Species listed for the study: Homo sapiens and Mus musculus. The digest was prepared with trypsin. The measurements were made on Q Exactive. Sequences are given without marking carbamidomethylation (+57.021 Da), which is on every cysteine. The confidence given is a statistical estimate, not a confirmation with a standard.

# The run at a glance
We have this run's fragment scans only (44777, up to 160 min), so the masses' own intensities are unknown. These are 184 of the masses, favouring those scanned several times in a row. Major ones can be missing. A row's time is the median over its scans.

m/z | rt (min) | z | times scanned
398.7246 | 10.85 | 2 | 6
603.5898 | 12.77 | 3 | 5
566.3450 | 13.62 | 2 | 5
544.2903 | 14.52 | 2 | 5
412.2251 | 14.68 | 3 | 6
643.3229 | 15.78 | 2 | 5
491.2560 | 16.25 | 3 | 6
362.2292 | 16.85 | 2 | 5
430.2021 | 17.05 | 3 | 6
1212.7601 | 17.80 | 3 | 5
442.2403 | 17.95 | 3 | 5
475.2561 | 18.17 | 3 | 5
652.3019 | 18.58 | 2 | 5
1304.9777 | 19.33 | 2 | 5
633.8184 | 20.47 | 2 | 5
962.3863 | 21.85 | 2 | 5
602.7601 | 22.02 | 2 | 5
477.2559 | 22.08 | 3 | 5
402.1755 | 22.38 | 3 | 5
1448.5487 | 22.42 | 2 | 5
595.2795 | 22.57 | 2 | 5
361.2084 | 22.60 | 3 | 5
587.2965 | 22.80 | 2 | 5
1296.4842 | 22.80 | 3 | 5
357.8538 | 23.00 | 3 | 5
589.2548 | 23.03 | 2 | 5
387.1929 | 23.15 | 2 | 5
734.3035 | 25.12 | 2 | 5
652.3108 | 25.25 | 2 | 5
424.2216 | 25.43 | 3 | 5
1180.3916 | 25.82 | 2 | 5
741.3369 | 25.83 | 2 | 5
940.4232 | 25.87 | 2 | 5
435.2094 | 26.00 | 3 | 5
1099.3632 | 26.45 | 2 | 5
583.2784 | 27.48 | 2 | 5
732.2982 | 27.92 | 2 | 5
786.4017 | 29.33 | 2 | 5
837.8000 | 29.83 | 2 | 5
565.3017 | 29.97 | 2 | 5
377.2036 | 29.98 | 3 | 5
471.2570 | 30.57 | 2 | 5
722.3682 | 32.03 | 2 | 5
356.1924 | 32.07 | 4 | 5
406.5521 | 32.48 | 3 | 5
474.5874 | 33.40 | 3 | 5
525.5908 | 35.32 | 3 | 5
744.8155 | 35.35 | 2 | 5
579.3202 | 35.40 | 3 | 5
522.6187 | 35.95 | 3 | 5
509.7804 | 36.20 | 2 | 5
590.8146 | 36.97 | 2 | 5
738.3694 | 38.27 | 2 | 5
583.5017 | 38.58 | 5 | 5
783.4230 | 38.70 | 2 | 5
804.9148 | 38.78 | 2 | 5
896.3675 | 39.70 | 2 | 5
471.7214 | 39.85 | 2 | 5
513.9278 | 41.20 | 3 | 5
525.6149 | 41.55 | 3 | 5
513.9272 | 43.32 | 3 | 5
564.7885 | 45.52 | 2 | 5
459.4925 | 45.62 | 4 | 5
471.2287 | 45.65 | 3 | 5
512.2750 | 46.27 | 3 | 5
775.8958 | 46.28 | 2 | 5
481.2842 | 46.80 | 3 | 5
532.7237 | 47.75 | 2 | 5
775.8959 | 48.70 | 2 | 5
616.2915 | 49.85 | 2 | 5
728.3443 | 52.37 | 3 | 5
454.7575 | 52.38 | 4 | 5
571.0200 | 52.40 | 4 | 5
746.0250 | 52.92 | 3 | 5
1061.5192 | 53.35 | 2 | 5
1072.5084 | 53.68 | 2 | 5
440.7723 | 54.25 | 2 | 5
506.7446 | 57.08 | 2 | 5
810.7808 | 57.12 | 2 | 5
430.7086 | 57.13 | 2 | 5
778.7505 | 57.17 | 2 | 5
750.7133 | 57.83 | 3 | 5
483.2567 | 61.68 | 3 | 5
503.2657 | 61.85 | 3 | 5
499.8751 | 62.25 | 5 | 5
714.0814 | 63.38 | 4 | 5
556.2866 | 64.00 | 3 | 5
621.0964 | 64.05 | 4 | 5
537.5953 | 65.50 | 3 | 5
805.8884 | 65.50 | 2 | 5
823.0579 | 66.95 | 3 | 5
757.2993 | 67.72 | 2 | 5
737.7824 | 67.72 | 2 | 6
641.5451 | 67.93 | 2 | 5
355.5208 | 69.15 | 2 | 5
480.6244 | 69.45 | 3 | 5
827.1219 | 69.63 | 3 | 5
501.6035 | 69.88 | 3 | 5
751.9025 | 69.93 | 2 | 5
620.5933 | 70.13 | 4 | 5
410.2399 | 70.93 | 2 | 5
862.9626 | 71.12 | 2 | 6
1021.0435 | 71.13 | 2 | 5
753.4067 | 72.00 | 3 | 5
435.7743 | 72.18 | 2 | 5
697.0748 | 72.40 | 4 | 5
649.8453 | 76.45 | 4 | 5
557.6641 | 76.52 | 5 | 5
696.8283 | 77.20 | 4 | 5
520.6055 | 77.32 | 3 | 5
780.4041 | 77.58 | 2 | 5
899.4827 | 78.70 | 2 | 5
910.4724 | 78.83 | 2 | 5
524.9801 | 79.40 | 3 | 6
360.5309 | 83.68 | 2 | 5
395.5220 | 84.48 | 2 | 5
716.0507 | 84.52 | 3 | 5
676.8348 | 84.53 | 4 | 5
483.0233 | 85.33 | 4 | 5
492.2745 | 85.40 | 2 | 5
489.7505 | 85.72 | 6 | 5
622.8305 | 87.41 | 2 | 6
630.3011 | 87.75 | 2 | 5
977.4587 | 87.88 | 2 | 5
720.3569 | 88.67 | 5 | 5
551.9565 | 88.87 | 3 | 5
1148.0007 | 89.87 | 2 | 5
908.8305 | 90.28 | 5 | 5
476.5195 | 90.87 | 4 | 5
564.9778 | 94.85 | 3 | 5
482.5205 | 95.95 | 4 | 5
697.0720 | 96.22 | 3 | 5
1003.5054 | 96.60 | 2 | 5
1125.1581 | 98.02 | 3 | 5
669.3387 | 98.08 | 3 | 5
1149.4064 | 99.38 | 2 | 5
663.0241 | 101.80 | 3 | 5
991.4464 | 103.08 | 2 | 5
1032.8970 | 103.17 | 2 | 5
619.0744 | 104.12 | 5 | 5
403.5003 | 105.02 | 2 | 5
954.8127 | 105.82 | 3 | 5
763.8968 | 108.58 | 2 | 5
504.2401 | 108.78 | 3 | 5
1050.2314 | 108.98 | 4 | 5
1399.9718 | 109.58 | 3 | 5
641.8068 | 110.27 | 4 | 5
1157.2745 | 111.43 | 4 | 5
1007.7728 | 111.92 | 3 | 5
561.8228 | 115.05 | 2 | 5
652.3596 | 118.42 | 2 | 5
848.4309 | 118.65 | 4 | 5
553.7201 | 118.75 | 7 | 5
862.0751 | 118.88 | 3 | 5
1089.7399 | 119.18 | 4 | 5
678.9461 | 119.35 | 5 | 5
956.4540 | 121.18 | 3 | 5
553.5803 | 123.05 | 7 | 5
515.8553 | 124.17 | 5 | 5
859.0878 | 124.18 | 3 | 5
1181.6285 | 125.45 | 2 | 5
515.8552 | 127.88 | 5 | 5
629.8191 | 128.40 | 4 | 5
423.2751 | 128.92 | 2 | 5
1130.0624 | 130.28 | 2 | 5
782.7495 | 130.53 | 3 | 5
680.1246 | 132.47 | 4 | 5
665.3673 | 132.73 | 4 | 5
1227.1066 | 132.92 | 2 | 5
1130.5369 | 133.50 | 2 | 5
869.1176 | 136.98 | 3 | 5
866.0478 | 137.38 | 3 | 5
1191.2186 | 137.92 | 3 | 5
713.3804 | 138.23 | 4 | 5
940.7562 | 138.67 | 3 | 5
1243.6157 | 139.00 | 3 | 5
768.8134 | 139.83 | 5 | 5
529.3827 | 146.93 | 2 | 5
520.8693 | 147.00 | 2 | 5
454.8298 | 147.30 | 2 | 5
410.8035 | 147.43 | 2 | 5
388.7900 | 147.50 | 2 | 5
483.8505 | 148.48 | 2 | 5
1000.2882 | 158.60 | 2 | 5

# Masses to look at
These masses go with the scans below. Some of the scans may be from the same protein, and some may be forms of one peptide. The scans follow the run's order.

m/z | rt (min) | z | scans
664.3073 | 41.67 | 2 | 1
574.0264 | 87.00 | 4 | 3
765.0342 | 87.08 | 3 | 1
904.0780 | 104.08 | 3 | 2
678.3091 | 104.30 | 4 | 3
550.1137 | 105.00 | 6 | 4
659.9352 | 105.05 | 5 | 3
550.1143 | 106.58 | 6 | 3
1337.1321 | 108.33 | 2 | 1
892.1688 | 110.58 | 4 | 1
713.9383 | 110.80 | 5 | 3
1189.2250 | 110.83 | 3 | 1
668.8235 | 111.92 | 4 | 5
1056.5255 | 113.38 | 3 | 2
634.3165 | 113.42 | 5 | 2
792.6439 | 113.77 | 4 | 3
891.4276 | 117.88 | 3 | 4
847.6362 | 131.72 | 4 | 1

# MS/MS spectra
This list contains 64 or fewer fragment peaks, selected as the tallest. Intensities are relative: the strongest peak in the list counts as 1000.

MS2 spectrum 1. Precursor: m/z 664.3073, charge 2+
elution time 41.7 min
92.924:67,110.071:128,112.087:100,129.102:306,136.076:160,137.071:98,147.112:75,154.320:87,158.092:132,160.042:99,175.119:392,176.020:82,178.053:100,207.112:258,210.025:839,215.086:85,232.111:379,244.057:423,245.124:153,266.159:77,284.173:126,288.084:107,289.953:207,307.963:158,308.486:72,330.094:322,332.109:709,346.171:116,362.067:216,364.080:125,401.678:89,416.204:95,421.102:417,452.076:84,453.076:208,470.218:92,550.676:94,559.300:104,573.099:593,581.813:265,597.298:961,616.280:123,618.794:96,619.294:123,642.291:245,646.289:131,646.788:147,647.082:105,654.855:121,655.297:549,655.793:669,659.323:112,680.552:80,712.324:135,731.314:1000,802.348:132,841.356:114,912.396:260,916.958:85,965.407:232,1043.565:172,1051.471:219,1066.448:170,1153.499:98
Annotation: 175.119: y(1) +R, 597.298: y(5), 712.324: y(6) +D, 841.356: y(7) +E, 912.396: y(8) +A, 416.204: b(3) +CVR, 616.280: b(5) +AE, 731.314: b(6) +D, 802.348: b(7) +A, 401.678: b(7)^2, 965.407: b(8) +Y, 1066.448: b(9) +T, 1153.499: b(10) +S, 158.092: y(1)-NH3, 245.124: y(2)-NH3, 346.171: y(3)-NH3, 1051.471: y(9)-NH3, 470.218: b(4)-NH3, 232.111: a(2), 655.297: parent-H2O^2, 655.793: parent-NH3^2, 112.087: immonium R-NH3, 136.076: immonium Y
ID: CVRAEDAYTSR
Chance of being right: 0.99
From: Clustered mitochondria protein homolog (Cluh, Q5SW19, Mus musculus)

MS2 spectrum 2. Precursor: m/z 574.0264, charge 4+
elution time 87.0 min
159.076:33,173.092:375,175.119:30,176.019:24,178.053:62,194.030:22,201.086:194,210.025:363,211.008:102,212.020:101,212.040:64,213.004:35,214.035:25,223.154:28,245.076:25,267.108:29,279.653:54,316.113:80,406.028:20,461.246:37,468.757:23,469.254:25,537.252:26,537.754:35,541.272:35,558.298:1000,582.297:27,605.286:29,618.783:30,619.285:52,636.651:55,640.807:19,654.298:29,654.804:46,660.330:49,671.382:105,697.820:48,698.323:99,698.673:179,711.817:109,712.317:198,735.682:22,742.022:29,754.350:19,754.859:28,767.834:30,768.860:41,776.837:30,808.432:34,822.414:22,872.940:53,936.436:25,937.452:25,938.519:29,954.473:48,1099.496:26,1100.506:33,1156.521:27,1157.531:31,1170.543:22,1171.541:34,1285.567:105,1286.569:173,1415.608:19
Annotation: 175.119: y(1) +R, 461.246: y(4) +GQT, 558.298: y(5) +P, 279.653: y(5)^2, 671.382: y(6) +I, 201.086: b(2) +AE, 316.113: b(3) +D, 541.272: y(5)-NH3, 936.436: b(17)-H2O^2, 173.092: a(2), 245.076: internal ED, 267.108: internal EH
ID: AEDAYTSRLGYEEHIPGQTR
Chance of being right: 0.90
From: Clustered mitochondria protein homolog (Cluh, Q5SW19, Mus musculus)

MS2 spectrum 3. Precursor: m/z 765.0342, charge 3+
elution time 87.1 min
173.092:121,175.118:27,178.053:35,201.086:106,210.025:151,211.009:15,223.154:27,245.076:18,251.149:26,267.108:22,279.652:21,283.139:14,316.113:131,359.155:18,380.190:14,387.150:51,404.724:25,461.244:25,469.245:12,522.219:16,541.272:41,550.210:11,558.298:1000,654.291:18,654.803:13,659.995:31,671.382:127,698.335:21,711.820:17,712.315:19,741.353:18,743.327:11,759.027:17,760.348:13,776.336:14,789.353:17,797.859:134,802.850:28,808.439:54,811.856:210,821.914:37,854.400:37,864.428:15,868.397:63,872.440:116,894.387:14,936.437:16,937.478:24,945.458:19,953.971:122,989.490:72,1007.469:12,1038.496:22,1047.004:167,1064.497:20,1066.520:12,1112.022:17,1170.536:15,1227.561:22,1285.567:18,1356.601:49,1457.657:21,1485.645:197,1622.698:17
The same neutral mass as scan 2, in a different charge state and at about the same time. Recurring here: scan 2's b(2), b(3), y(1), y(4), y(5), y(5)^2 and y(6).
Annotation: 175.118: y(1) +R, 461.244: y(4) +GQT, 558.298: y(5) +P, 279.652: y(5)^2, 671.382: y(6) +I, 808.439: y(7) +H, 404.724: y(7)^2, 937.478: y(8) +E, 469.245: y(8)^2, 1066.520: y(9) +E, 821.914: y(14)^2, 872.440: y(15)^2 +T, 953.971: y(16)^2 +Y, 989.490: y(17)^2 +A, 659.995: y(17)^3, 1047.004: y(18)^2 +D, 698.335: y(18)^3, 741.353: y(19)^3 +E, 201.086: b(2) +AE, 316.113: b(3) +D, 387.150: b(4) +A, 550.210: b(5) +Y, 894.387: b(8) +TSR, 1007.469: b(9) +L, 1064.497: b(10) +G, 1227.561: b(11) +Y, 1356.601: b(12) +E, 1485.645: b(13) +E, 743.327: b(13)^2, 1622.698: b(14) +H, 811.856: b(14)^2, 868.397: b(15)^2 +I, 541.272: y(5)-NH3, 945.458: y(16)-NH3^2, 1038.496: y(18)-NH3^2, 802.850: b(14)-H2O^2, 936.437: b(17)-H2O^2, 173.092: a(2), 359.155: a(4), 522.219: a(5), 1457.657: a(13), 759.027: parent-H2O^3, 223.154: internal HI-CO, 245.076: internal ED, 251.149: internal HI, 267.108: internal EH, 283.139: internal PGQ, 380.190: internal EHI
ID: AEDAYTSRLGYEEHIPGQTR
Chance of being right: 0.99
From: Clustered mitochondria protein homolog (Cluh, Q5SW19, Mus musculus)

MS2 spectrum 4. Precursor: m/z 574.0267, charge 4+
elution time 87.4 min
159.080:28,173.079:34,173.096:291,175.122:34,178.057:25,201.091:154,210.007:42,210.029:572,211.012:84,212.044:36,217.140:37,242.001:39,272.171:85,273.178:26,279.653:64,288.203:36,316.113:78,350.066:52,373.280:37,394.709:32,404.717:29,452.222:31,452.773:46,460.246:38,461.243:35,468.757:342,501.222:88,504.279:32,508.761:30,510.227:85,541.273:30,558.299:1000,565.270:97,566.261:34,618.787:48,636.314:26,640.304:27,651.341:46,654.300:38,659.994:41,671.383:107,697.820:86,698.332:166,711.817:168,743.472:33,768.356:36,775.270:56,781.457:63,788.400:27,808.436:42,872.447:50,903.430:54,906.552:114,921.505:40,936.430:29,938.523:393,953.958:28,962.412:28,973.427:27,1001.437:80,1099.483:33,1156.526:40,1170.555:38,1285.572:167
The same precursor as scan 2 and at about the same time. Shared peaks include that scan's b(2), b(3), y(1), y(4), y(5), y(5)^2 and y(6).
Annotation: 175.122: y(1) +R, 461.243: y(4) +GQT, 558.299: y(5) +P, 279.653: y(5)^2, 671.383: y(6) +I, 808.436: y(7) +H, 404.717: y(7)^2, 872.447: y(15)^2, 953.958: y(16)^2 +Y, 636.314: y(16)^3, 659.994: y(17)^3 +A, 698.332: y(18)^3 +D, 201.091: b(2) +AE, 316.113: b(3) +D, 541.273: y(5)-NH3, 460.246: y(8)-H2O^2, 936.430: b(17)-H2O^2
ID: AEDAYTSRLGYEEHIPGQTR
Chance of being right: 0.90
From: Clustered mitochondria protein homolog (Cluh, Q5SW19, Mus musculus)

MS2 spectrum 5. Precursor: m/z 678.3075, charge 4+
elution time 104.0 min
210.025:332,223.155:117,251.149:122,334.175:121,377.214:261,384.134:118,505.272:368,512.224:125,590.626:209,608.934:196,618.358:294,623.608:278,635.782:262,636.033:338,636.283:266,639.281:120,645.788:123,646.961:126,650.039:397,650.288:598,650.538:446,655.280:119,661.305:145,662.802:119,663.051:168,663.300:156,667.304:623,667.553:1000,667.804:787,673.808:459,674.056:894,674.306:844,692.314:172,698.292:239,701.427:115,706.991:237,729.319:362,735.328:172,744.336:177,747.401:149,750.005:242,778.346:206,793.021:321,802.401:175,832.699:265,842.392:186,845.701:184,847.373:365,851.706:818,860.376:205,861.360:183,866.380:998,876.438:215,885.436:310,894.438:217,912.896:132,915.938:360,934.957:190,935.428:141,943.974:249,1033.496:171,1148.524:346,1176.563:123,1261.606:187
Annotation: 377.214: y(3) +TTR, 505.272: y(4) +Q, 618.358: y(5) +L, 747.401: y(6) +E, 876.438: y(7) +E, 1176.563: y(9) +WN, 623.608: y(15)^3, 661.305: y(16)^3 +I, 706.991: y(17)^3 +H, 750.005: y(18)^3 +E, 793.021: y(19)^3 +E, 847.373: y(20)^3 +Y, 635.782: y(20)^4, 866.380: y(21)^3 +G, 650.039: y(21)^4, 334.175: b(3) +LGY, 729.319: b(6) +EEH, 512.224: b(13)^3, 655.280: b(16)^3 +WNE, 698.292: b(17)^3 +E, 673.808: parent-H2O^4, 674.056: parent-NH3^4, 636.033: y(20)^4 M+1, 636.283: y(20)^4 M+2, 650.288: y(21)^4 M+1, 650.538: y(21)^4 M+2, 674.306: parent-NH3^4 M+1
ID: LGYEEHIPGQTRDWNEELQTTR with a calcium ion in place of two protons (+37.947 Da); the site is not settled
Chance of being right: 0.90
From: Clustered mitochondria protein homolog (Cluh, Q5SW19, Mus musculus)

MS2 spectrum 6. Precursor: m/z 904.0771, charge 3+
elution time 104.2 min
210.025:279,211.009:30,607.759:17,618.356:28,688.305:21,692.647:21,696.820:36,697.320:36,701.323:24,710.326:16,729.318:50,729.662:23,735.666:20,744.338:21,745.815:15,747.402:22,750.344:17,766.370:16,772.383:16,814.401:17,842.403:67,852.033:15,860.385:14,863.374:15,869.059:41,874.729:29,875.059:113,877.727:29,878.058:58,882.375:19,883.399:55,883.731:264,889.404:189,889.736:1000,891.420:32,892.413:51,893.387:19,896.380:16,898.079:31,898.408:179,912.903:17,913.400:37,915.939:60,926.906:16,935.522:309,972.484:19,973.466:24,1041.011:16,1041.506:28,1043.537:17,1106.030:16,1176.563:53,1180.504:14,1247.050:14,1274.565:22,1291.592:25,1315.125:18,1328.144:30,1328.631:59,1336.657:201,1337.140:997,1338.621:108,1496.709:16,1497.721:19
Annotation: 618.356: y(5), 747.402: y(6) +E, 1176.563: y(9) +WNE, 1291.592: y(10) +D, 915.939: y(15)^2, 972.484: y(16)^2 +I, 1041.011: y(17)^2 +H, 710.326: b(12)^2, 973.466: y(8)-NH3, 1274.565: y(10)-NH3, 1180.504: y(19)-NH3^2, 898.079: parent-H2O^3, 898.408: parent-NH3^3, 1041.506: y(17)^2 M+1
ID: LGYEEHIPGQTRDWNEELQTTR and a calcium ion in place of two protons (+37.947 Da), position not fixed by the fragments
Chance of being right: 0.40
From: Clustered mitochondria protein homolog (Cluh, Q5SW19, Mus musculus), if the peptide is right

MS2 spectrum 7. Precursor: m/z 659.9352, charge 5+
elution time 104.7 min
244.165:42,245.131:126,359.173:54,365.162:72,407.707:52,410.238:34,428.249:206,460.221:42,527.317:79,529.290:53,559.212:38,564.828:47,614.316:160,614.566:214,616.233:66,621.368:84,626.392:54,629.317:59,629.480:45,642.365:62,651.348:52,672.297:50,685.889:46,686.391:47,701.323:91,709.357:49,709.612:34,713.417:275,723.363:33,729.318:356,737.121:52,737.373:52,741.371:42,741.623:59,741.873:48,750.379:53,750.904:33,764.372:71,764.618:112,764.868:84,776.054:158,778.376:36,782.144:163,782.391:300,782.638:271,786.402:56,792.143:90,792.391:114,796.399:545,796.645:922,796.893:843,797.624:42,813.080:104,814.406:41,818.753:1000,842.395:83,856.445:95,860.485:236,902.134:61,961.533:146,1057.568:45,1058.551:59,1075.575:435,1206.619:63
Relative to scan 5, the neutral mass is about 585.44 Da heavier. The peaks in common include that scan's b(6). Moved by the same mass, divided by the ion's charge: scan 5's y(15)^3 to 818.753 (y(20)^3 here), y(16)^3 to 856.445 (y(21)^3 here), y(17)^3 to 902.134 (y(22)^3 here).
Annotation: 564.828: y(9)^2, 621.368: y(10)^2 +L, 685.889: y(11)^2 +E, 786.402: y(19)^3, 818.753: y(20)^3 +P, 856.445: y(21)^3 +I, 902.134: y(22)^3 +H, 729.318: b(6), 365.162: b(6)^2, 842.395: b(7) +I, 701.323: a(6), 814.406: a(7), 559.212: internal YEEH, 686.391: y(11)^2 M+1
ID: LGYEEHIPGQTRDWNEELQTTRELPRK
Chance of being right: 0.90
From: Clustered mitochondria protein homolog (Cluh, Q5SW19, Mus musculus)

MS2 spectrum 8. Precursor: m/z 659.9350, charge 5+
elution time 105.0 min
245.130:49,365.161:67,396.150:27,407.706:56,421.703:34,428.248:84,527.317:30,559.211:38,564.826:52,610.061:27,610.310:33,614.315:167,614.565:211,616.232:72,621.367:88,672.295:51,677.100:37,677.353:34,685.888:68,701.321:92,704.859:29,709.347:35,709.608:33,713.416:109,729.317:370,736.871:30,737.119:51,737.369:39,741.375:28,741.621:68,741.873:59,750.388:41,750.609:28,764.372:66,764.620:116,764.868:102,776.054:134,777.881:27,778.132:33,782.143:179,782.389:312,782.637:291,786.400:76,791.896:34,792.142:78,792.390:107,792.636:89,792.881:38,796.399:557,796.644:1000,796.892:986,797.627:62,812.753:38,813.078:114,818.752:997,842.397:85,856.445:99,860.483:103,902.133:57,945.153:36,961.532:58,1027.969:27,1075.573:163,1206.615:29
The same precursor as scan 7 and at about the same time. The peaks in common include that scan's b(7), y(9)^2, y(10)^2, y(11)^2, y(19)^3, y(20)^3, y(21)^3 and y(22)^3.
Annotation: 564.826: y(9)^2, 621.367: y(10)^2 +L, 685.888: y(11)^2 +E, 786.400: y(19)^3, 818.752: y(20)^3 +P, 856.445: y(21)^3 +I, 902.133: y(22)^3 +H, 945.153: y(23)^3 +E, 729.317: b(6), 365.161: b(6)^2, 842.397: b(7) +I, 421.703: b(7)^2, 1027.969: b(17)^2, 701.321: a(6), 396.150: internal EEH, 559.211: internal YEEH
ID: LGYEEHIPGQTRDWNEELQTTRELPRK
Chance of being right: 0.90
From: Clustered mitochondria protein homolog (Cluh, Q5SW19, Mus musculus)

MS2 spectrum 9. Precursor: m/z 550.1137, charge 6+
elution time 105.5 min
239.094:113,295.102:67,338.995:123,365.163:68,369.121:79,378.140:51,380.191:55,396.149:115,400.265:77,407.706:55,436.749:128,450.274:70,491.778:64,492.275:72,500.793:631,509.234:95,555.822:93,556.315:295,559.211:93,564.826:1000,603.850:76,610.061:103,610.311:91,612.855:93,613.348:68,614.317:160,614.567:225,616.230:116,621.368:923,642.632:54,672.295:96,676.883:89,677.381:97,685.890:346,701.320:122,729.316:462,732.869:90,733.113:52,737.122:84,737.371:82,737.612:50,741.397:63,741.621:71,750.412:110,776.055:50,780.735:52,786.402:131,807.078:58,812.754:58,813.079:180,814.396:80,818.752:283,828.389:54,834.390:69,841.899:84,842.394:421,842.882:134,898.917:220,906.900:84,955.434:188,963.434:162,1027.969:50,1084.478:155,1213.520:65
Same neutral mass as scan 8, at another charge and at about the same time. The peaks in common include scan 8's b(6)^2, b(7), b(17)^2, y(9)^2, y(10)^2, y(11)^2, y(19)^3 and y(20)^3.
Annotation: 400.265: y(3) +PRK, 450.274: y(7)^2, 500.793: y(8)^2 +T, 564.826: y(9)^2 +Q, 621.368: y(10)^2 +L, 685.890: y(11)^2 +E, 750.412: y(12)^2 +E, 786.402: y(19)^3, 818.752: y(20)^3 +P, 729.316: b(6), 365.163: b(6)^2, 842.394: b(7) +I, 841.899: b(14)^2, 898.917: b(15)^2 +N, 963.434: b(16)^2 +E, 642.632: b(16)^3, 1027.969: b(17)^2 +E, 555.822: y(9)-H2O^2, 556.315: y(9)-NH3^2, 612.855: y(10)-NH3^2, 676.883: y(11)-H2O^2, 677.381: y(11)-NH3^2, 741.397: y(12)-H2O^2, 701.320: a(6), 378.140: internal EEH-H2O, 380.191: internal EHI, 396.149: internal EEH, 509.234: internal EEHI, 559.211: internal YEEH
ID: LGYEEHIPGQTRDWNEELQTTRELPRK
Chance of being right: 0.90
From: Clustered mitochondria protein homolog (Cluh, Q5SW19, Mus musculus)

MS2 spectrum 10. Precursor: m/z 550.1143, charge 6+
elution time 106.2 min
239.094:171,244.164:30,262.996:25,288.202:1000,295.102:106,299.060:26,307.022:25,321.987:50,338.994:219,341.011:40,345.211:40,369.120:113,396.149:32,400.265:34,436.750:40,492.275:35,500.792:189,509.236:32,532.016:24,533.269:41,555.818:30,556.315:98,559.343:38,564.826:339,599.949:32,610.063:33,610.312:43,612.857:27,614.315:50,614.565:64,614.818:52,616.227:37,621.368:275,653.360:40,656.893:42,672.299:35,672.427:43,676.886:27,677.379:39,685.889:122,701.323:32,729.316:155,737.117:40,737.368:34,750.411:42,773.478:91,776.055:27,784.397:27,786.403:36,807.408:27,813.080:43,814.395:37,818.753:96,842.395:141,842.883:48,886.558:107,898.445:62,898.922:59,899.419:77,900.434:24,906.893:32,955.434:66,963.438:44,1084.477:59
The same neutral mass as scan 7, at another charge, but 2 min later. The peaks in common include scan 7's b(6), b(7), y(9)^2, y(10)^2, y(11)^2, y(19)^3 and y(20)^3.
Annotation: 400.265: y(3) +PRK, 500.792: y(8)^2, 564.826: y(9)^2 +Q, 621.368: y(10)^2 +L, 685.889: y(11)^2 +E, 750.411: y(12)^2 +E, 786.403: y(19)^3, 818.753: y(20)^3 +P, 729.316: b(6), 842.395: b(7) +I, 898.922: b(15)^2, 963.438: b(16)^2 +E, 555.818: y(9)-H2O^2, 556.315: y(9)-NH3^2, 612.857: y(10)-NH3^2, 676.886: y(11)-H2O^2, 677.379: y(11)-NH3^2, 701.323: a(6), 396.149: internal EEH, 509.236: internal EEHI, 899.419: b(15)^2 M+1
ID: LGYEEHIPGQTRDWNEELQTTRELPRK
Chance of being right: 0.90
From: Clustered mitochondria protein homolog (Cluh, Q5SW19, Mus musculus)

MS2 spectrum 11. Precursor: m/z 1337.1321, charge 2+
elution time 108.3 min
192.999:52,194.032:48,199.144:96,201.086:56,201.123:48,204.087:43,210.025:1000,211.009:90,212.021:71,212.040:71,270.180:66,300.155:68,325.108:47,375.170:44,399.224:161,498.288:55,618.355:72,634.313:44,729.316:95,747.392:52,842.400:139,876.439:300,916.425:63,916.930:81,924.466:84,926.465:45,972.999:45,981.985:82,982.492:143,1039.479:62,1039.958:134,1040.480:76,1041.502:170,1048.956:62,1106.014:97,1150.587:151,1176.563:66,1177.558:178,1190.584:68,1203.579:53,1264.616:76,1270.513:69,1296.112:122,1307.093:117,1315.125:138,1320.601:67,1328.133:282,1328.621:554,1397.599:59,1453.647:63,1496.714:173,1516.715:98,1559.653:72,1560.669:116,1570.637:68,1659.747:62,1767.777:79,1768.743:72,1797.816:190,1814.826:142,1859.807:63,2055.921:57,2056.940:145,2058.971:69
Relative to scan 5, this peptide measures about 36.95 Da lighter. Recurring here: that scan's b(6), y(5), y(6) and y(7).
Annotation: 618.355: y(5), 747.392: y(6) +E, 876.439: y(7) +E, 1177.558: y(9) +WN(+0.98), 916.425: y(15)^2, 1041.502: y(17)^2 +HI, 1106.014: y(18)^2 +E, 729.316: b(6), 842.400: b(7) +I, 1496.714: b(13), 1797.816: b(15) +WN(+0.98), 2055.921: b(17) +EE, 1659.747: y(13)-H2O, 1814.826: y(15)-NH3, 1328.133: parent-H2O^2, 1328.621: parent-NH3^2, 916.930: y(15)^2 M+1
ID: LGYEEHIPGQTRDWN(+0.98)EELQTTR
Chance of being right: 0.90
From: Clustered mitochondria protein homolog (Cluh, Q5SW19, Mus musculus)

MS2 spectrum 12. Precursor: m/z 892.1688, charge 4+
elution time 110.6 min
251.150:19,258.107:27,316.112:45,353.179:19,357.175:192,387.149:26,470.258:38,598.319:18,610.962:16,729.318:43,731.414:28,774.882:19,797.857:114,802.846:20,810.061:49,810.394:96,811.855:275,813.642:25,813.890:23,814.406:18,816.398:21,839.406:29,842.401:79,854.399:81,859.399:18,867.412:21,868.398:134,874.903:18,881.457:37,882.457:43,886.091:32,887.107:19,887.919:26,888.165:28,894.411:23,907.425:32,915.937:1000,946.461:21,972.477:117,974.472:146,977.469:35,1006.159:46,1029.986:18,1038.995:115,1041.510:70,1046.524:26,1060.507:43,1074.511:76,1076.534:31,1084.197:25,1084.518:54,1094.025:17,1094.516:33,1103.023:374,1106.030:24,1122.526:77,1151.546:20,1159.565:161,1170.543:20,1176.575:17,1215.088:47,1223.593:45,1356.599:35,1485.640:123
Relative to scan 3, the neutral mass is about 1272.57 Da heavier. Recurring here: scan 3's b(3), b(4), b(12), b(13), b(14)^2 and b(15)^2. Moved by the same mass, divided by the ion's charge: that scan's y(5)^2 to 915.937 (y(15)^2 here), y(17)^3 to 1084.197 (y(27)^3 here), y(18)^3 to 1122.526 (y(28)^3 here).
Annotation: 1176.575: y(9), 774.882: y(12)^2 +TRD, 867.412: y(14)^2 +GQ, 915.937: y(15)^2 +P, 610.962: y(15)^3, 972.477: y(16)^2 +I, 1006.159: y(25)^3, 1060.507: y(26)^3 +Y, 1084.197: y(27)^3 +A, 1122.526: y(28)^3 +D, 316.112: b(3) +AED, 387.149: b(4) +A, 1356.599: b(12), 1485.640: b(13) +E, 811.855: b(14)^2 +H, 868.398: b(15)^2 +I, 859.399: b(22)^3, 907.425: y(15)-NH3^2, 802.846: b(14)-H2O^2, 887.919: parent-NH3^4, 251.150: internal HI, 888.165: parent-NH3^4 M+1
ID: AEDAYTSRLGYEEHIPGQTRDWNEELQTTR
Chance of being right: 0.90
From: Clustered mitochondria protein homolog (Cluh, Q5SW19, Mus musculus)

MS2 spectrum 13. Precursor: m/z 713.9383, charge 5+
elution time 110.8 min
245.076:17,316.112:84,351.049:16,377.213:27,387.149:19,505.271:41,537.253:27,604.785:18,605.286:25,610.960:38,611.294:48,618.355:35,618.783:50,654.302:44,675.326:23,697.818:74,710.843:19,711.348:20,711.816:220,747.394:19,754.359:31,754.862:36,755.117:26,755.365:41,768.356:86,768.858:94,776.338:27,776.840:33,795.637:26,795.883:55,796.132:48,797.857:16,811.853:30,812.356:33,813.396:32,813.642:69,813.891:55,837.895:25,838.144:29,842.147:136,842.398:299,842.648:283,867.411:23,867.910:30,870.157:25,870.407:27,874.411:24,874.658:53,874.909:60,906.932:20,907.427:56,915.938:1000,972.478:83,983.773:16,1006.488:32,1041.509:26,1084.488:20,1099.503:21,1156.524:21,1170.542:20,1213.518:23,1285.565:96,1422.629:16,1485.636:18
The same neutral mass as scan 12, in a different charge state and at about the same time. The peaks in common include that scan's b(3), b(4), b(13), b(14)^2, y(14)^2, y(15)^2, y(15)^3 and y(16)^2.
Annotation: 377.213: y(3) +TTR, 505.271: y(4) +Q, 618.355: y(5) +L, 747.394: y(6) +E, 867.411: y(14)^2, 915.938: y(15)^2 +P, 610.960: y(15)^3, 972.478: y(16)^2 +I, 316.112: b(3) +AED, 387.149: b(4) +A, 1485.636: b(13), 811.853: b(14)^2 +H, 906.932: y(15)-H2O^2, 907.427: y(15)-NH3^2, 611.294: y(15)^3 M+1, 812.356: b(14)^2 M+1, 867.910: y(14)^2 M+1
ID: AEDAYTSRLGYEEHIPGQTRDWNEELQTTR
Chance of being right: 0.90
From: Clustered mitochondria protein homolog (Cluh, Q5SW19, Mus musculus)

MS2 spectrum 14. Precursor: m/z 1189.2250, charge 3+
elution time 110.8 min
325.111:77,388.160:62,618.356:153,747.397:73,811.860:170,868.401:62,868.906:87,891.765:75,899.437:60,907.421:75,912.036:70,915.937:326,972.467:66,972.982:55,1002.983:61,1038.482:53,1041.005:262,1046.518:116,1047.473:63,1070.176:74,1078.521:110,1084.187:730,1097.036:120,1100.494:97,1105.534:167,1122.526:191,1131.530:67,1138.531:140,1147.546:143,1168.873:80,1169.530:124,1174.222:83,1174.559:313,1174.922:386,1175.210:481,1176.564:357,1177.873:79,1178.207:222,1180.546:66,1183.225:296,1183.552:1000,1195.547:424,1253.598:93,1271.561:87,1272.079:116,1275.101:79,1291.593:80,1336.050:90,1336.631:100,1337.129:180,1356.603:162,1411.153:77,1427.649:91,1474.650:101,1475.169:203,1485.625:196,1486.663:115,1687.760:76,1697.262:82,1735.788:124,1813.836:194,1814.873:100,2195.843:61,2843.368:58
The same neutral mass as scan 13, at another charge and at about the same time. Recurring here: scan 13's b(13), b(14)^2, y(5), y(6), y(15)^2 and y(16)^2.
Annotation: 618.356: y(5), 747.397: y(6) +E, 1176.564: y(9) +WNE, 1291.593: y(10) +D, 915.937: y(15)^2, 972.467: y(16)^2 +I, 1041.005: y(17)^2 +H, 1105.534: y(18)^2 +E, 1336.631: y(22)^2, 1084.187: y(27)^3, 1122.526: y(28)^3 +D, 1356.603: b(12), 1485.625: b(13) +E, 811.860: b(14)^2 +H, 1735.788: b(15) +I, 868.401: b(15)^2, 1195.547: b(21)^2, 1474.650: b(25)^2, 1813.836: y(15)-NH3, 907.421: y(15)-NH3^2, 1271.561: y(21)-NH3^2, 1047.473: b(10)-NH3, 1687.760: b(29)-NH3^2, 1183.225: parent-H2O^3, 1183.552: parent-NH3^3, 868.906: b(15)^2 M+1, 1337.129: y(22)^2 M+1
ID: AEDAYTSRLGYEEHIPGQTRDWNEELQTTR
Chance of being right: 0.90
From: Clustered mitochondria protein homolog (Cluh, Q5SW19, Mus musculus)

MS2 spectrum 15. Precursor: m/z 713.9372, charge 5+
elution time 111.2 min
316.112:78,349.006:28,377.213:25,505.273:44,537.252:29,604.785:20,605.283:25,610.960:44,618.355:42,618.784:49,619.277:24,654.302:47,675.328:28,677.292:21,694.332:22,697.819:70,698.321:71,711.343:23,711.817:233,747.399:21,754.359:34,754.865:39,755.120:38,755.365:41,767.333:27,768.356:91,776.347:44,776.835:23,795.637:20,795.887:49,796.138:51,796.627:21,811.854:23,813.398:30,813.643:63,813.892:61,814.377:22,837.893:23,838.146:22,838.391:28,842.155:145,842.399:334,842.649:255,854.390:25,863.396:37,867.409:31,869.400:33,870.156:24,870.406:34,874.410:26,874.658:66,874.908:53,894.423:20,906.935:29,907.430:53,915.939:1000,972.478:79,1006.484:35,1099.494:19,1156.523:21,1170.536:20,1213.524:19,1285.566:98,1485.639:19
The same neutral mass as scan 12, at another charge. The peaks in common include scan 12's b(3), b(13), b(14)^2, y(14)^2, y(15)^2, y(15)^3 and y(16)^2.
Annotation: 377.213: y(3) +TTR, 505.273: y(4) +Q, 618.355: y(5) +L, 747.399: y(6) +E, 867.409: y(14)^2, 915.939: y(15)^2 +P, 610.960: y(15)^3, 972.478: y(16)^2 +I, 316.112: b(3) +AED, 1485.639: b(13), 811.854: b(14)^2 +H, 906.935: y(15)-H2O^2, 907.430: y(15)-NH3^2, 605.283: b(11)-H2O^2
ID: AEDAYTSRLGYEEHIPGQTRDWNEELQTTR
Chance of being right: 0.90
From: Clustered mitochondria protein homolog (Cluh, Q5SW19, Mus musculus)

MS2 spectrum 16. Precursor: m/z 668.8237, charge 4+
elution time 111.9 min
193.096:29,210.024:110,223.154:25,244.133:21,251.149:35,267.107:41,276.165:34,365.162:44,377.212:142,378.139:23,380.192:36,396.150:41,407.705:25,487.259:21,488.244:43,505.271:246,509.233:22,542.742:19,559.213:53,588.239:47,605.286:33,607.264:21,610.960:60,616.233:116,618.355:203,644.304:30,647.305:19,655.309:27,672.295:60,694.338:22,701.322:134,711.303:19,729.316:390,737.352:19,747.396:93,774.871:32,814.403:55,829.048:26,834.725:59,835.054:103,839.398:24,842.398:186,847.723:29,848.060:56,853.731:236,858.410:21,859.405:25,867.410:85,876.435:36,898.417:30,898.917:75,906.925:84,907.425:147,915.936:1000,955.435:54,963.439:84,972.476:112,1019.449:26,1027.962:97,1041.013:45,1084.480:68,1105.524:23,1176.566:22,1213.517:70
Relative to scan 11, the neutral mass is about 0.98 Da lighter. Recurring here: scan 11's b(6), b(7), y(5), y(6) and y(7). Moved by the same mass, divided by the ion's charge: that scan's y(9) to 1176.566, y(15)^2 to 915.936, y(17)^2 to 1041.013, y(18)^2 to 1105.524.
Annotation: 276.165: y(2) +TR, 377.212: y(3) +T, 505.271: y(4) +Q, 618.355: y(5) +L, 747.396: y(6) +E, 876.435: y(7) +E, 1176.566: y(9) +WN, 774.871: y(12)^2 +TRD, 867.410: y(14)^2 +GQ, 915.936: y(15)^2 +P, 610.960: y(15)^3, 972.476: y(16)^2 +I, 1041.013: y(17)^2 +H, 694.338: y(17)^3, 1105.524: y(18)^2 +E, 737.352: y(18)^3, 834.725: y(20)^3 +YE, 853.731: y(21)^3 +G, 729.316: b(6), 365.162: b(6)^2, 842.398: b(7) +I, 898.917: b(15)^2, 963.439: b(16)^2 +E, 1027.962: b(17)^2 +E, 487.259: y(4)-H2O, 488.244: y(4)-NH3, 244.133: y(4)-H2O^2, 859.405: y(7)-NH3, 858.410: y(14)-H2O^2, 906.925: y(15)-H2O^2, 907.425: y(15)-NH3^2, 711.303: b(6)-H2O, 1019.449: b(17)-NH3^2, 701.322: a(6), 814.403: a(7), 223.154: internal HI-CO, 251.149: internal HI, 267.107: internal EH, 378.139: internal EEH-H2O, 380.192: internal EHI, 396.150: internal EEH, 509.233: internal EEHI, 559.213: internal YEEH, 655.309: internal PGQTRD, 835.054: y(20)^3 M+1
ID: LGYEEHIPGQTRDWNEELQTTR
Chance of being right: 0.99
From: Clustered mitochondria protein homolog (Cluh, Q5SW19, Mus musculus)

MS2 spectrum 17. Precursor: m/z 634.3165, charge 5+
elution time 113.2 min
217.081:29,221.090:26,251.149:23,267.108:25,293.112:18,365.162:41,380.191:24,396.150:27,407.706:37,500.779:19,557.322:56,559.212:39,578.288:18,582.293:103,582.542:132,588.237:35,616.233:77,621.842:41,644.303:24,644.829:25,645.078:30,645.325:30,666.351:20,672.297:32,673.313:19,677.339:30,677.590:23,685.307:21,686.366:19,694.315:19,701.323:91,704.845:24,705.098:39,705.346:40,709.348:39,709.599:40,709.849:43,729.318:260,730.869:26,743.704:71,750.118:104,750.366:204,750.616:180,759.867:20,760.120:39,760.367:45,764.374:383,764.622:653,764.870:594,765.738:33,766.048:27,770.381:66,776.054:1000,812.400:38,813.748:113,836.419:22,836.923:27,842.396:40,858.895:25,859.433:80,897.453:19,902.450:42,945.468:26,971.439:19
Relative to scan 9, this peptide measures about 128.09 Da lighter. The peaks in common include that scan's b(6), b(6)^2 and b(7). Moved by the same mass, divided by the ion's charge: that scan's y(9)^2 to 500.779 (y(8)^2 here), y(10)^2 to 557.322 (y(9)^2 here), y(11)^2 to 621.842 (y(10)^2 here), y(12)^2 to 686.366 (y(11)^2 here), y(19)^3 to 743.704 (y(18)^3 here).
Annotation: 500.779: y(8)^2, 557.322: y(9)^2 +L, 621.842: y(10)^2 +E, 686.366: y(11)^2 +E, 836.419: y(13)^2 +WN, 743.704: y(18)^3, 776.054: y(19)^3 +P, 813.748: y(20)^3 +I, 859.433: y(21)^3 +H, 902.450: y(22)^3 +E, 945.468: y(23)^3 +E, 729.318: b(6), 365.162: b(6)^2, 842.396: b(7) +I, 701.323: a(6), 380.191: internal EHI, 396.150: internal EEH, 559.212: internal YEEH, 836.923: y(13)^2 M+1
ID: LGYEEHIPGQTRDWNEELQTTRELPR
Chance of being right: 0.90
From: Clustered mitochondria protein homolog (Cluh, Q5SW19, Mus musculus)

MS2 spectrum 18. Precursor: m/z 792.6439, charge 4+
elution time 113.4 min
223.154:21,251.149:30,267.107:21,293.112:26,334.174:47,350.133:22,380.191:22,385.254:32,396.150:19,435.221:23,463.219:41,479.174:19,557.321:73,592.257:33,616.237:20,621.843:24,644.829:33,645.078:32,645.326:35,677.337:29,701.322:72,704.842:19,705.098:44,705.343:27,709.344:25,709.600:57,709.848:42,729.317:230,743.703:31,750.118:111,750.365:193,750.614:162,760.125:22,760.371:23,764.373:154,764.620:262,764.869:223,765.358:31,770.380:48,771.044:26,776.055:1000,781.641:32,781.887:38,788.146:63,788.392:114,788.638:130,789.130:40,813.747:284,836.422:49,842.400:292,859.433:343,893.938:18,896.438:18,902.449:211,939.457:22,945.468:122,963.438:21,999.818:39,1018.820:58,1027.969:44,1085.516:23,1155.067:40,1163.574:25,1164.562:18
Same neutral mass as scan 17, at another charge and at about the same time. Recurring here: that scan's y(10)^2, y(13)^2, y(18)^3, y(19)^3, y(20)^3, y(21)^3, y(22)^3 and y(23)^3.
Annotation: 385.254: y(3) +LPR, 557.321: y(9)^2, 621.843: y(10)^2 +E, 836.422: y(13)^2 +WNE, 893.938: y(14)^2 +D, 743.703: y(18)^3, 1163.574: y(19)^2 +P, 776.055: y(19)^3, 813.747: y(20)^3 +I, 859.433: y(21)^3 +H, 902.449: y(22)^3 +E, 945.468: y(23)^3 +E, 709.344: y(23)^4, 999.818: y(24)^3 +Y, 750.118: y(24)^4, 1018.820: y(25)^3 +G, 764.373: y(25)^4, 334.174: b(3) +LGY, 463.219: b(4) +E, 592.257: b(5) +E, 729.317: b(6) +H, 842.400: b(7) +I, 939.457: b(8) +P, 963.438: b(16)^2, 1027.969: b(17)^2 +E, 1155.067: y(19)-NH3^2, 435.221: a(4), 701.322: a(6), 788.146: parent-H2O^4, 788.392: parent-NH3^4, 223.154: internal HI-CO, 251.149: internal HI, 267.107: internal EH, 293.112: internal YE, 350.133: internal GYE, 380.191: internal EHI, 396.150: internal EEH, 479.174: internal GYEE, 709.600: y(23)^4 M+1, 709.848: y(23)^4 M+2, 750.365: y(24)^4 M+1, 750.614: y(24)^4 M+2, 764.620: y(25)^4 M+1, 764.869: y(25)^4 M+2, 788.638: parent-NH3^4 M+1
ID: LGYEEHIPGQTRDWNEELQTTRELPR
Chance of being right: 0.99
From: Clustered mitochondria protein homolog (Cluh, Q5SW19, Mus musculus)

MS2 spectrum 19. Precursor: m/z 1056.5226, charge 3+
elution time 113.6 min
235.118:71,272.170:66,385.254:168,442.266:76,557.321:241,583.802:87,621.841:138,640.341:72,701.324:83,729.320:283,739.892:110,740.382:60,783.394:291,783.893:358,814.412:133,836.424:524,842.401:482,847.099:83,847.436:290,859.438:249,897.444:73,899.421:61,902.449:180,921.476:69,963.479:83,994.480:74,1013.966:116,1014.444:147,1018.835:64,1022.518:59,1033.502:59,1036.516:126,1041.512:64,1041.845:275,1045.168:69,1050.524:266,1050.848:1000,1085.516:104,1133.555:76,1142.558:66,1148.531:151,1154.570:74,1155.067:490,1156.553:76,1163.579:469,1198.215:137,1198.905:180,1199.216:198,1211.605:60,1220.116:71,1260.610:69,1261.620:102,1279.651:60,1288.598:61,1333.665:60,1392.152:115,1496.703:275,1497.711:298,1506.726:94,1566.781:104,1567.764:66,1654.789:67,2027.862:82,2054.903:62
Same neutral mass as scan 17, in a different charge state and at about the same time. The peaks in common include scan 17's b(6), b(7), y(9)^2, y(10)^2 and y(13)^2.
Annotation: 272.170: y(2) +PR, 385.254: y(3) +L, 557.321: y(9)^2, 621.841: y(10)^2 +E, 836.424: y(13)^2 +WNE, 1022.518: y(16)^2 +TRD, 1163.579: y(19)^2 +PGQ, 1220.116: y(20)^2 +I, 729.320: b(6), 842.401: b(7) +I, 1496.703: b(13), 2054.903: b(17), 1148.531: b(19)^2 +LQ, 1392.152: b(23)^2, 963.479: y(15)-NH3^2, 1154.570: y(19)-H2O^2, 1155.067: y(19)-NH3^2, 1211.605: y(20)-NH3^2, 1279.651: y(21)-H2O^2, 701.324: a(6), 1050.524: parent-H2O^3, 1050.848: parent-NH3^3, 1497.711: b(13) M+1
ID: LGYEEHIPGQTRDWNEELQTTRELPR
Chance of being right: 0.90
From: Clustered mitochondria protein homolog (Cluh, Q5SW19, Mus musculus)

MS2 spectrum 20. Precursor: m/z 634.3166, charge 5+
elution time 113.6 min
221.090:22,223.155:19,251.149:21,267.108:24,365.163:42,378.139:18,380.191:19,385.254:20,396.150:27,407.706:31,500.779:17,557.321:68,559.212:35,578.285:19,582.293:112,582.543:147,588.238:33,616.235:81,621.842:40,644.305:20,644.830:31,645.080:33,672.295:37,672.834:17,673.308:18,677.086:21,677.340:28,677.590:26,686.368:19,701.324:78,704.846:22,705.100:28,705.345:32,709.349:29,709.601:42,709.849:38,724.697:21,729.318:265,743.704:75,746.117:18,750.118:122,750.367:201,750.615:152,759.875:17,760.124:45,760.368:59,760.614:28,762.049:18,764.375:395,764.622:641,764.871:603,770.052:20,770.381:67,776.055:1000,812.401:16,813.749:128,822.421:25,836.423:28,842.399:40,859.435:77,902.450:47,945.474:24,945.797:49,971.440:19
Same neutral mass as scan 18, at another charge and at about the same time. The peaks in common include that scan's y(9)^2, y(10)^2, y(13)^2, y(18)^3, y(19)^3, y(20)^3, y(21)^3 and y(22)^3.
Annotation: 385.254: y(3) +LPR, 500.779: y(8)^2, 557.321: y(9)^2 +L, 621.842: y(10)^2 +E, 686.368: y(11)^2 +E, 836.423: y(13)^2 +WN, 724.697: y(17)^3, 743.704: y(18)^3 +G, 776.055: y(19)^3 +P, 813.749: y(20)^3 +I, 859.435: y(21)^3 +H, 902.450: y(22)^3 +E, 729.318: b(6), 365.163: b(6)^2, 842.399: b(7) +I, 701.324: a(6), 378.139: internal EEH-H2O, 380.191: internal EHI, 396.150: internal EEH, 559.212: internal YEEH
ID: LGYEEHIPGQTRDWNEELQTTRELPR
Chance of being right: 0.99
From: Clustered mitochondria protein homolog (Cluh, Q5SW19, Mus musculus)

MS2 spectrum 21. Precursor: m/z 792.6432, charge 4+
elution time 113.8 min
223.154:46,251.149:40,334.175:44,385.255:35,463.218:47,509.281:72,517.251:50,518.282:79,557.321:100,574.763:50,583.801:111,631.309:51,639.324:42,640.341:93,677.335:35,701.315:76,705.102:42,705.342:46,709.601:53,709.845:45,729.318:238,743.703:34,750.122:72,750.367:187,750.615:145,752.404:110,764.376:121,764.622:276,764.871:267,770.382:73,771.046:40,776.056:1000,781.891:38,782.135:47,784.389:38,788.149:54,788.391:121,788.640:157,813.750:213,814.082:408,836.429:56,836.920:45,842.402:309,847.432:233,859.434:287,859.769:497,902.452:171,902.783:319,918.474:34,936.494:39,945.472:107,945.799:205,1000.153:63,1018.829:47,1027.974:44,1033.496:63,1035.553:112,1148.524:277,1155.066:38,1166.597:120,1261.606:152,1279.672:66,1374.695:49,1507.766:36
Same neutral mass as scan 19, in a different charge state and at about the same time. Recurring here: scan 19's b(6), b(7), b(19)^2, y(3), y(9)^2 and y(13)^2.
Annotation: 385.255: y(3) +LPR, 557.321: y(9)^2, 836.429: y(13)^2, 743.703: y(18)^3, 776.056: y(19)^3 +P, 813.750: y(20)^3 +I, 859.434: y(21)^3 +H, 902.452: y(22)^3 +E, 945.472: y(23)^3 +E, 1018.829: y(25)^3 +GY, 764.376: y(25)^4, 334.175: b(3) +LGY, 463.218: b(4) +E, 729.318: b(6) +EH, 842.402: b(7) +I, 1027.974: b(17)^2, 1148.524: b(19)^2 +LQ, 1155.066: y(19)-NH3^2, 788.391: parent-NH3^4, 223.154: internal HI-CO, 251.149: internal HI, 764.622: y(25)^4 M+1, 764.871: y(25)^4 M+2, 788.640: parent-NH3^4 M+1, 814.082: y(20)^3 M+1, 859.769: y(21)^3 M+1, 902.783: y(22)^3 M+1, 945.799: y(23)^3 M+1
ID: LGYEEHIPGQTRDWNEELQTTRELPR
Chance of being right: 0.90
From: Clustered mitochondria protein homolog (Cluh, Q5SW19, Mus musculus)

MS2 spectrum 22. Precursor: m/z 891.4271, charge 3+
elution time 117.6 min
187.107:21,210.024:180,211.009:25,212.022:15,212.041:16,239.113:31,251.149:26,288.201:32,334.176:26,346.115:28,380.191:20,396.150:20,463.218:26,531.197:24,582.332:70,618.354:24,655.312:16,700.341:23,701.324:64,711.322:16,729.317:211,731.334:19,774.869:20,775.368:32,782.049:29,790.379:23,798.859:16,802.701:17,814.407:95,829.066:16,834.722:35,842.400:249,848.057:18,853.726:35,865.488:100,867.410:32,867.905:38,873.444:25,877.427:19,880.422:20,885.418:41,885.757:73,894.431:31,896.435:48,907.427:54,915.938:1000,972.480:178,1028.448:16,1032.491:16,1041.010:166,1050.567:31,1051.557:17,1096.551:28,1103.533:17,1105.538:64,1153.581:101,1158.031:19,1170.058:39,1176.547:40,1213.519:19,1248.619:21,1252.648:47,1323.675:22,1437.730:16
Same neutral mass as scan 16, at another charge, but 6 min later. Recurring here: scan 16's y(12)^2, y(14)^2, y(15)^2, y(16)^2, y(17)^2, y(18)^2, y(20)^3 and y(21)^3.
Annotation: 618.354: y(5), 1176.547: y(9), 774.869: y(12)^2 +TRD, 867.410: y(14)^2 +GQ, 915.938: y(15)^2 +P, 972.480: y(16)^2 +I, 1041.010: y(17)^2 +H, 1105.538: y(18)^2 +E, 1170.058: y(19)^2 +E, 834.722: y(20)^3 +Y, 853.726: y(21)^3 +G, 334.176: b(3) +LGY, 463.218: b(4) +E, 729.317: b(6) +EH, 842.400: b(7) +I, 907.427: y(15)-NH3^2, 1032.491: y(17)-NH3^2, 701.324: a(6), 814.407: a(7), 885.418: parent-H2O^3, 885.757: parent-NH3^3, 251.149: internal HI, 380.191: internal EHI, 396.150: internal EEH, 655.312: internal PGQTRD, 775.368: y(12)^2 M+1, 867.905: y(14)^2 M+1
ID: LGYEEHIPGQTRDWNEELQTTR
Chance of being right: 0.90
From: Clustered mitochondria protein homolog (Cluh, Q5SW19, Mus musculus)

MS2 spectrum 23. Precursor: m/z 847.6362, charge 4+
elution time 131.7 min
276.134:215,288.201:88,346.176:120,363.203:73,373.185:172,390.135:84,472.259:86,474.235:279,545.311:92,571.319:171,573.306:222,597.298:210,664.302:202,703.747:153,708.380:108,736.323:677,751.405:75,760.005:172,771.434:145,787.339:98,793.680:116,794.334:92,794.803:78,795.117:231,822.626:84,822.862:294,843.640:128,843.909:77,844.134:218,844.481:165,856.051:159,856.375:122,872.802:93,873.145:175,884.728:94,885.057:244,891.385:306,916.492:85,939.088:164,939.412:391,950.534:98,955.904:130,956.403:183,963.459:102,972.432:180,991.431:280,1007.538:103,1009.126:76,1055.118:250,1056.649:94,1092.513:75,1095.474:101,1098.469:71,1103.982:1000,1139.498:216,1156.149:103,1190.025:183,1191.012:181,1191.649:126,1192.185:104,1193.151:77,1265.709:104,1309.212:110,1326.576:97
Annotation: 363.203: y(3) +TSR, 597.298: y(5) +AY, 664.302: y(11)^2, 787.339: y(13)^2 +MD, 822.862: y(14)^2 +A, 891.385: y(15)^2 +H, 955.904: y(16)^2 +E, 991.431: y(17)^2 +A, 1103.982: y(19)^2 +PQ, 736.323: y(19)^3, 1139.498: y(20)^2 +A, 760.005: y(20)^3, 1190.025: y(21)^2 +T, 793.680: y(21)^3, 1326.576: y(23)^2 +SW, 884.728: y(23)^3, 939.088: y(24)^3 +Y, 346.176: b(3) +TPF, 474.235: b(4) +Q, 573.306: b(5) +V, 1009.126: b(26)^3, 1095.474: y(19)-NH3^2, 1092.513: b(9)-H2O, 545.311: a(5), 276.134: internal FQ, 373.185: internal PFQ, 885.057: y(23)^3 M+1, 956.403: y(16)^2 M+1
ID: TPFQVYSWTAPQAEHAMDCVRAEDAYTSR
Chance of being right: 0.99
From: Clustered mitochondria protein homolog (Cluh, Q5SW19, Mus musculus)

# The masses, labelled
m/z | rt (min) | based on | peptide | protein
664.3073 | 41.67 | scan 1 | CVRAEDAYTSR | Cluh
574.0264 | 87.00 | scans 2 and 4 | AEDAYTSRLGYEEHIPGQTR | Cluh
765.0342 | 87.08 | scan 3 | AEDAYTSRLGYEEHIPGQTR | Cluh
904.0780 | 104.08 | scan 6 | LGYEEHIPGQTRDWNEELQTTR with a calcium ion in place of two protons (+37.947 Da); the site is not settled (only a guess) | Cluh, if the peptide is right
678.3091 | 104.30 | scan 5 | LGYEEHIPGQTRDWNEELQTTR with a calcium ion in place of two protons (+37.947 Da); the site is not settled | Cluh
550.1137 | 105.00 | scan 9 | LGYEEHIPGQTRDWNEELQTTRELPRK | Cluh
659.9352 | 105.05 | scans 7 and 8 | LGYEEHIPGQTRDWNEELQTTRELPRK | Cluh
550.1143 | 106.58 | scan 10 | LGYEEHIPGQTRDWNEELQTTRELPRK | Cluh
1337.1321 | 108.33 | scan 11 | LGYEEHIPGQTRDWN(+0.98)EELQTTR | Cluh
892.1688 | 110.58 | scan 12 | AEDAYTSRLGYEEHIPGQTRDWNEELQTTR | Cluh
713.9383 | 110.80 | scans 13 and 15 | AEDAYTSRLGYEEHIPGQTRDWNEELQTTR | Cluh
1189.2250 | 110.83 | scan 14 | AEDAYTSRLGYEEHIPGQTRDWNEELQTTR | Cluh
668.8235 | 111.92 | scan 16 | LGYEEHIPGQTRDWNEELQTTR | Cluh
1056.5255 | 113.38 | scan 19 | LGYEEHIPGQTRDWNEELQTTRELPR | Cluh
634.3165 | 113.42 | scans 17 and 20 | LGYEEHIPGQTRDWNEELQTTRELPR | Cluh
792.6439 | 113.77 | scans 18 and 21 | LGYEEHIPGQTRDWNEELQTTRELPR | Cluh
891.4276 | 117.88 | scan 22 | LGYEEHIPGQTRDWNEELQTTR | Cluh
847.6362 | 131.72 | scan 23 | TPFQVYSWTAPQAEHAMDCVRAEDAYTSR | Cluh

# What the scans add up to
- Scans 1, 2, 3, 4, 5, 7, 8, 9, 10, 11, 12, 13, 14, 15, 16, 17, 18, 19, 20, 21, 22 and 23: 7 peptides of Clustered mitochondria protein homolog (Cluh, Q5SW19, Mus musculus). These scans cover residues 315-370 of its 1315 residues. Scan 6 may belong here too.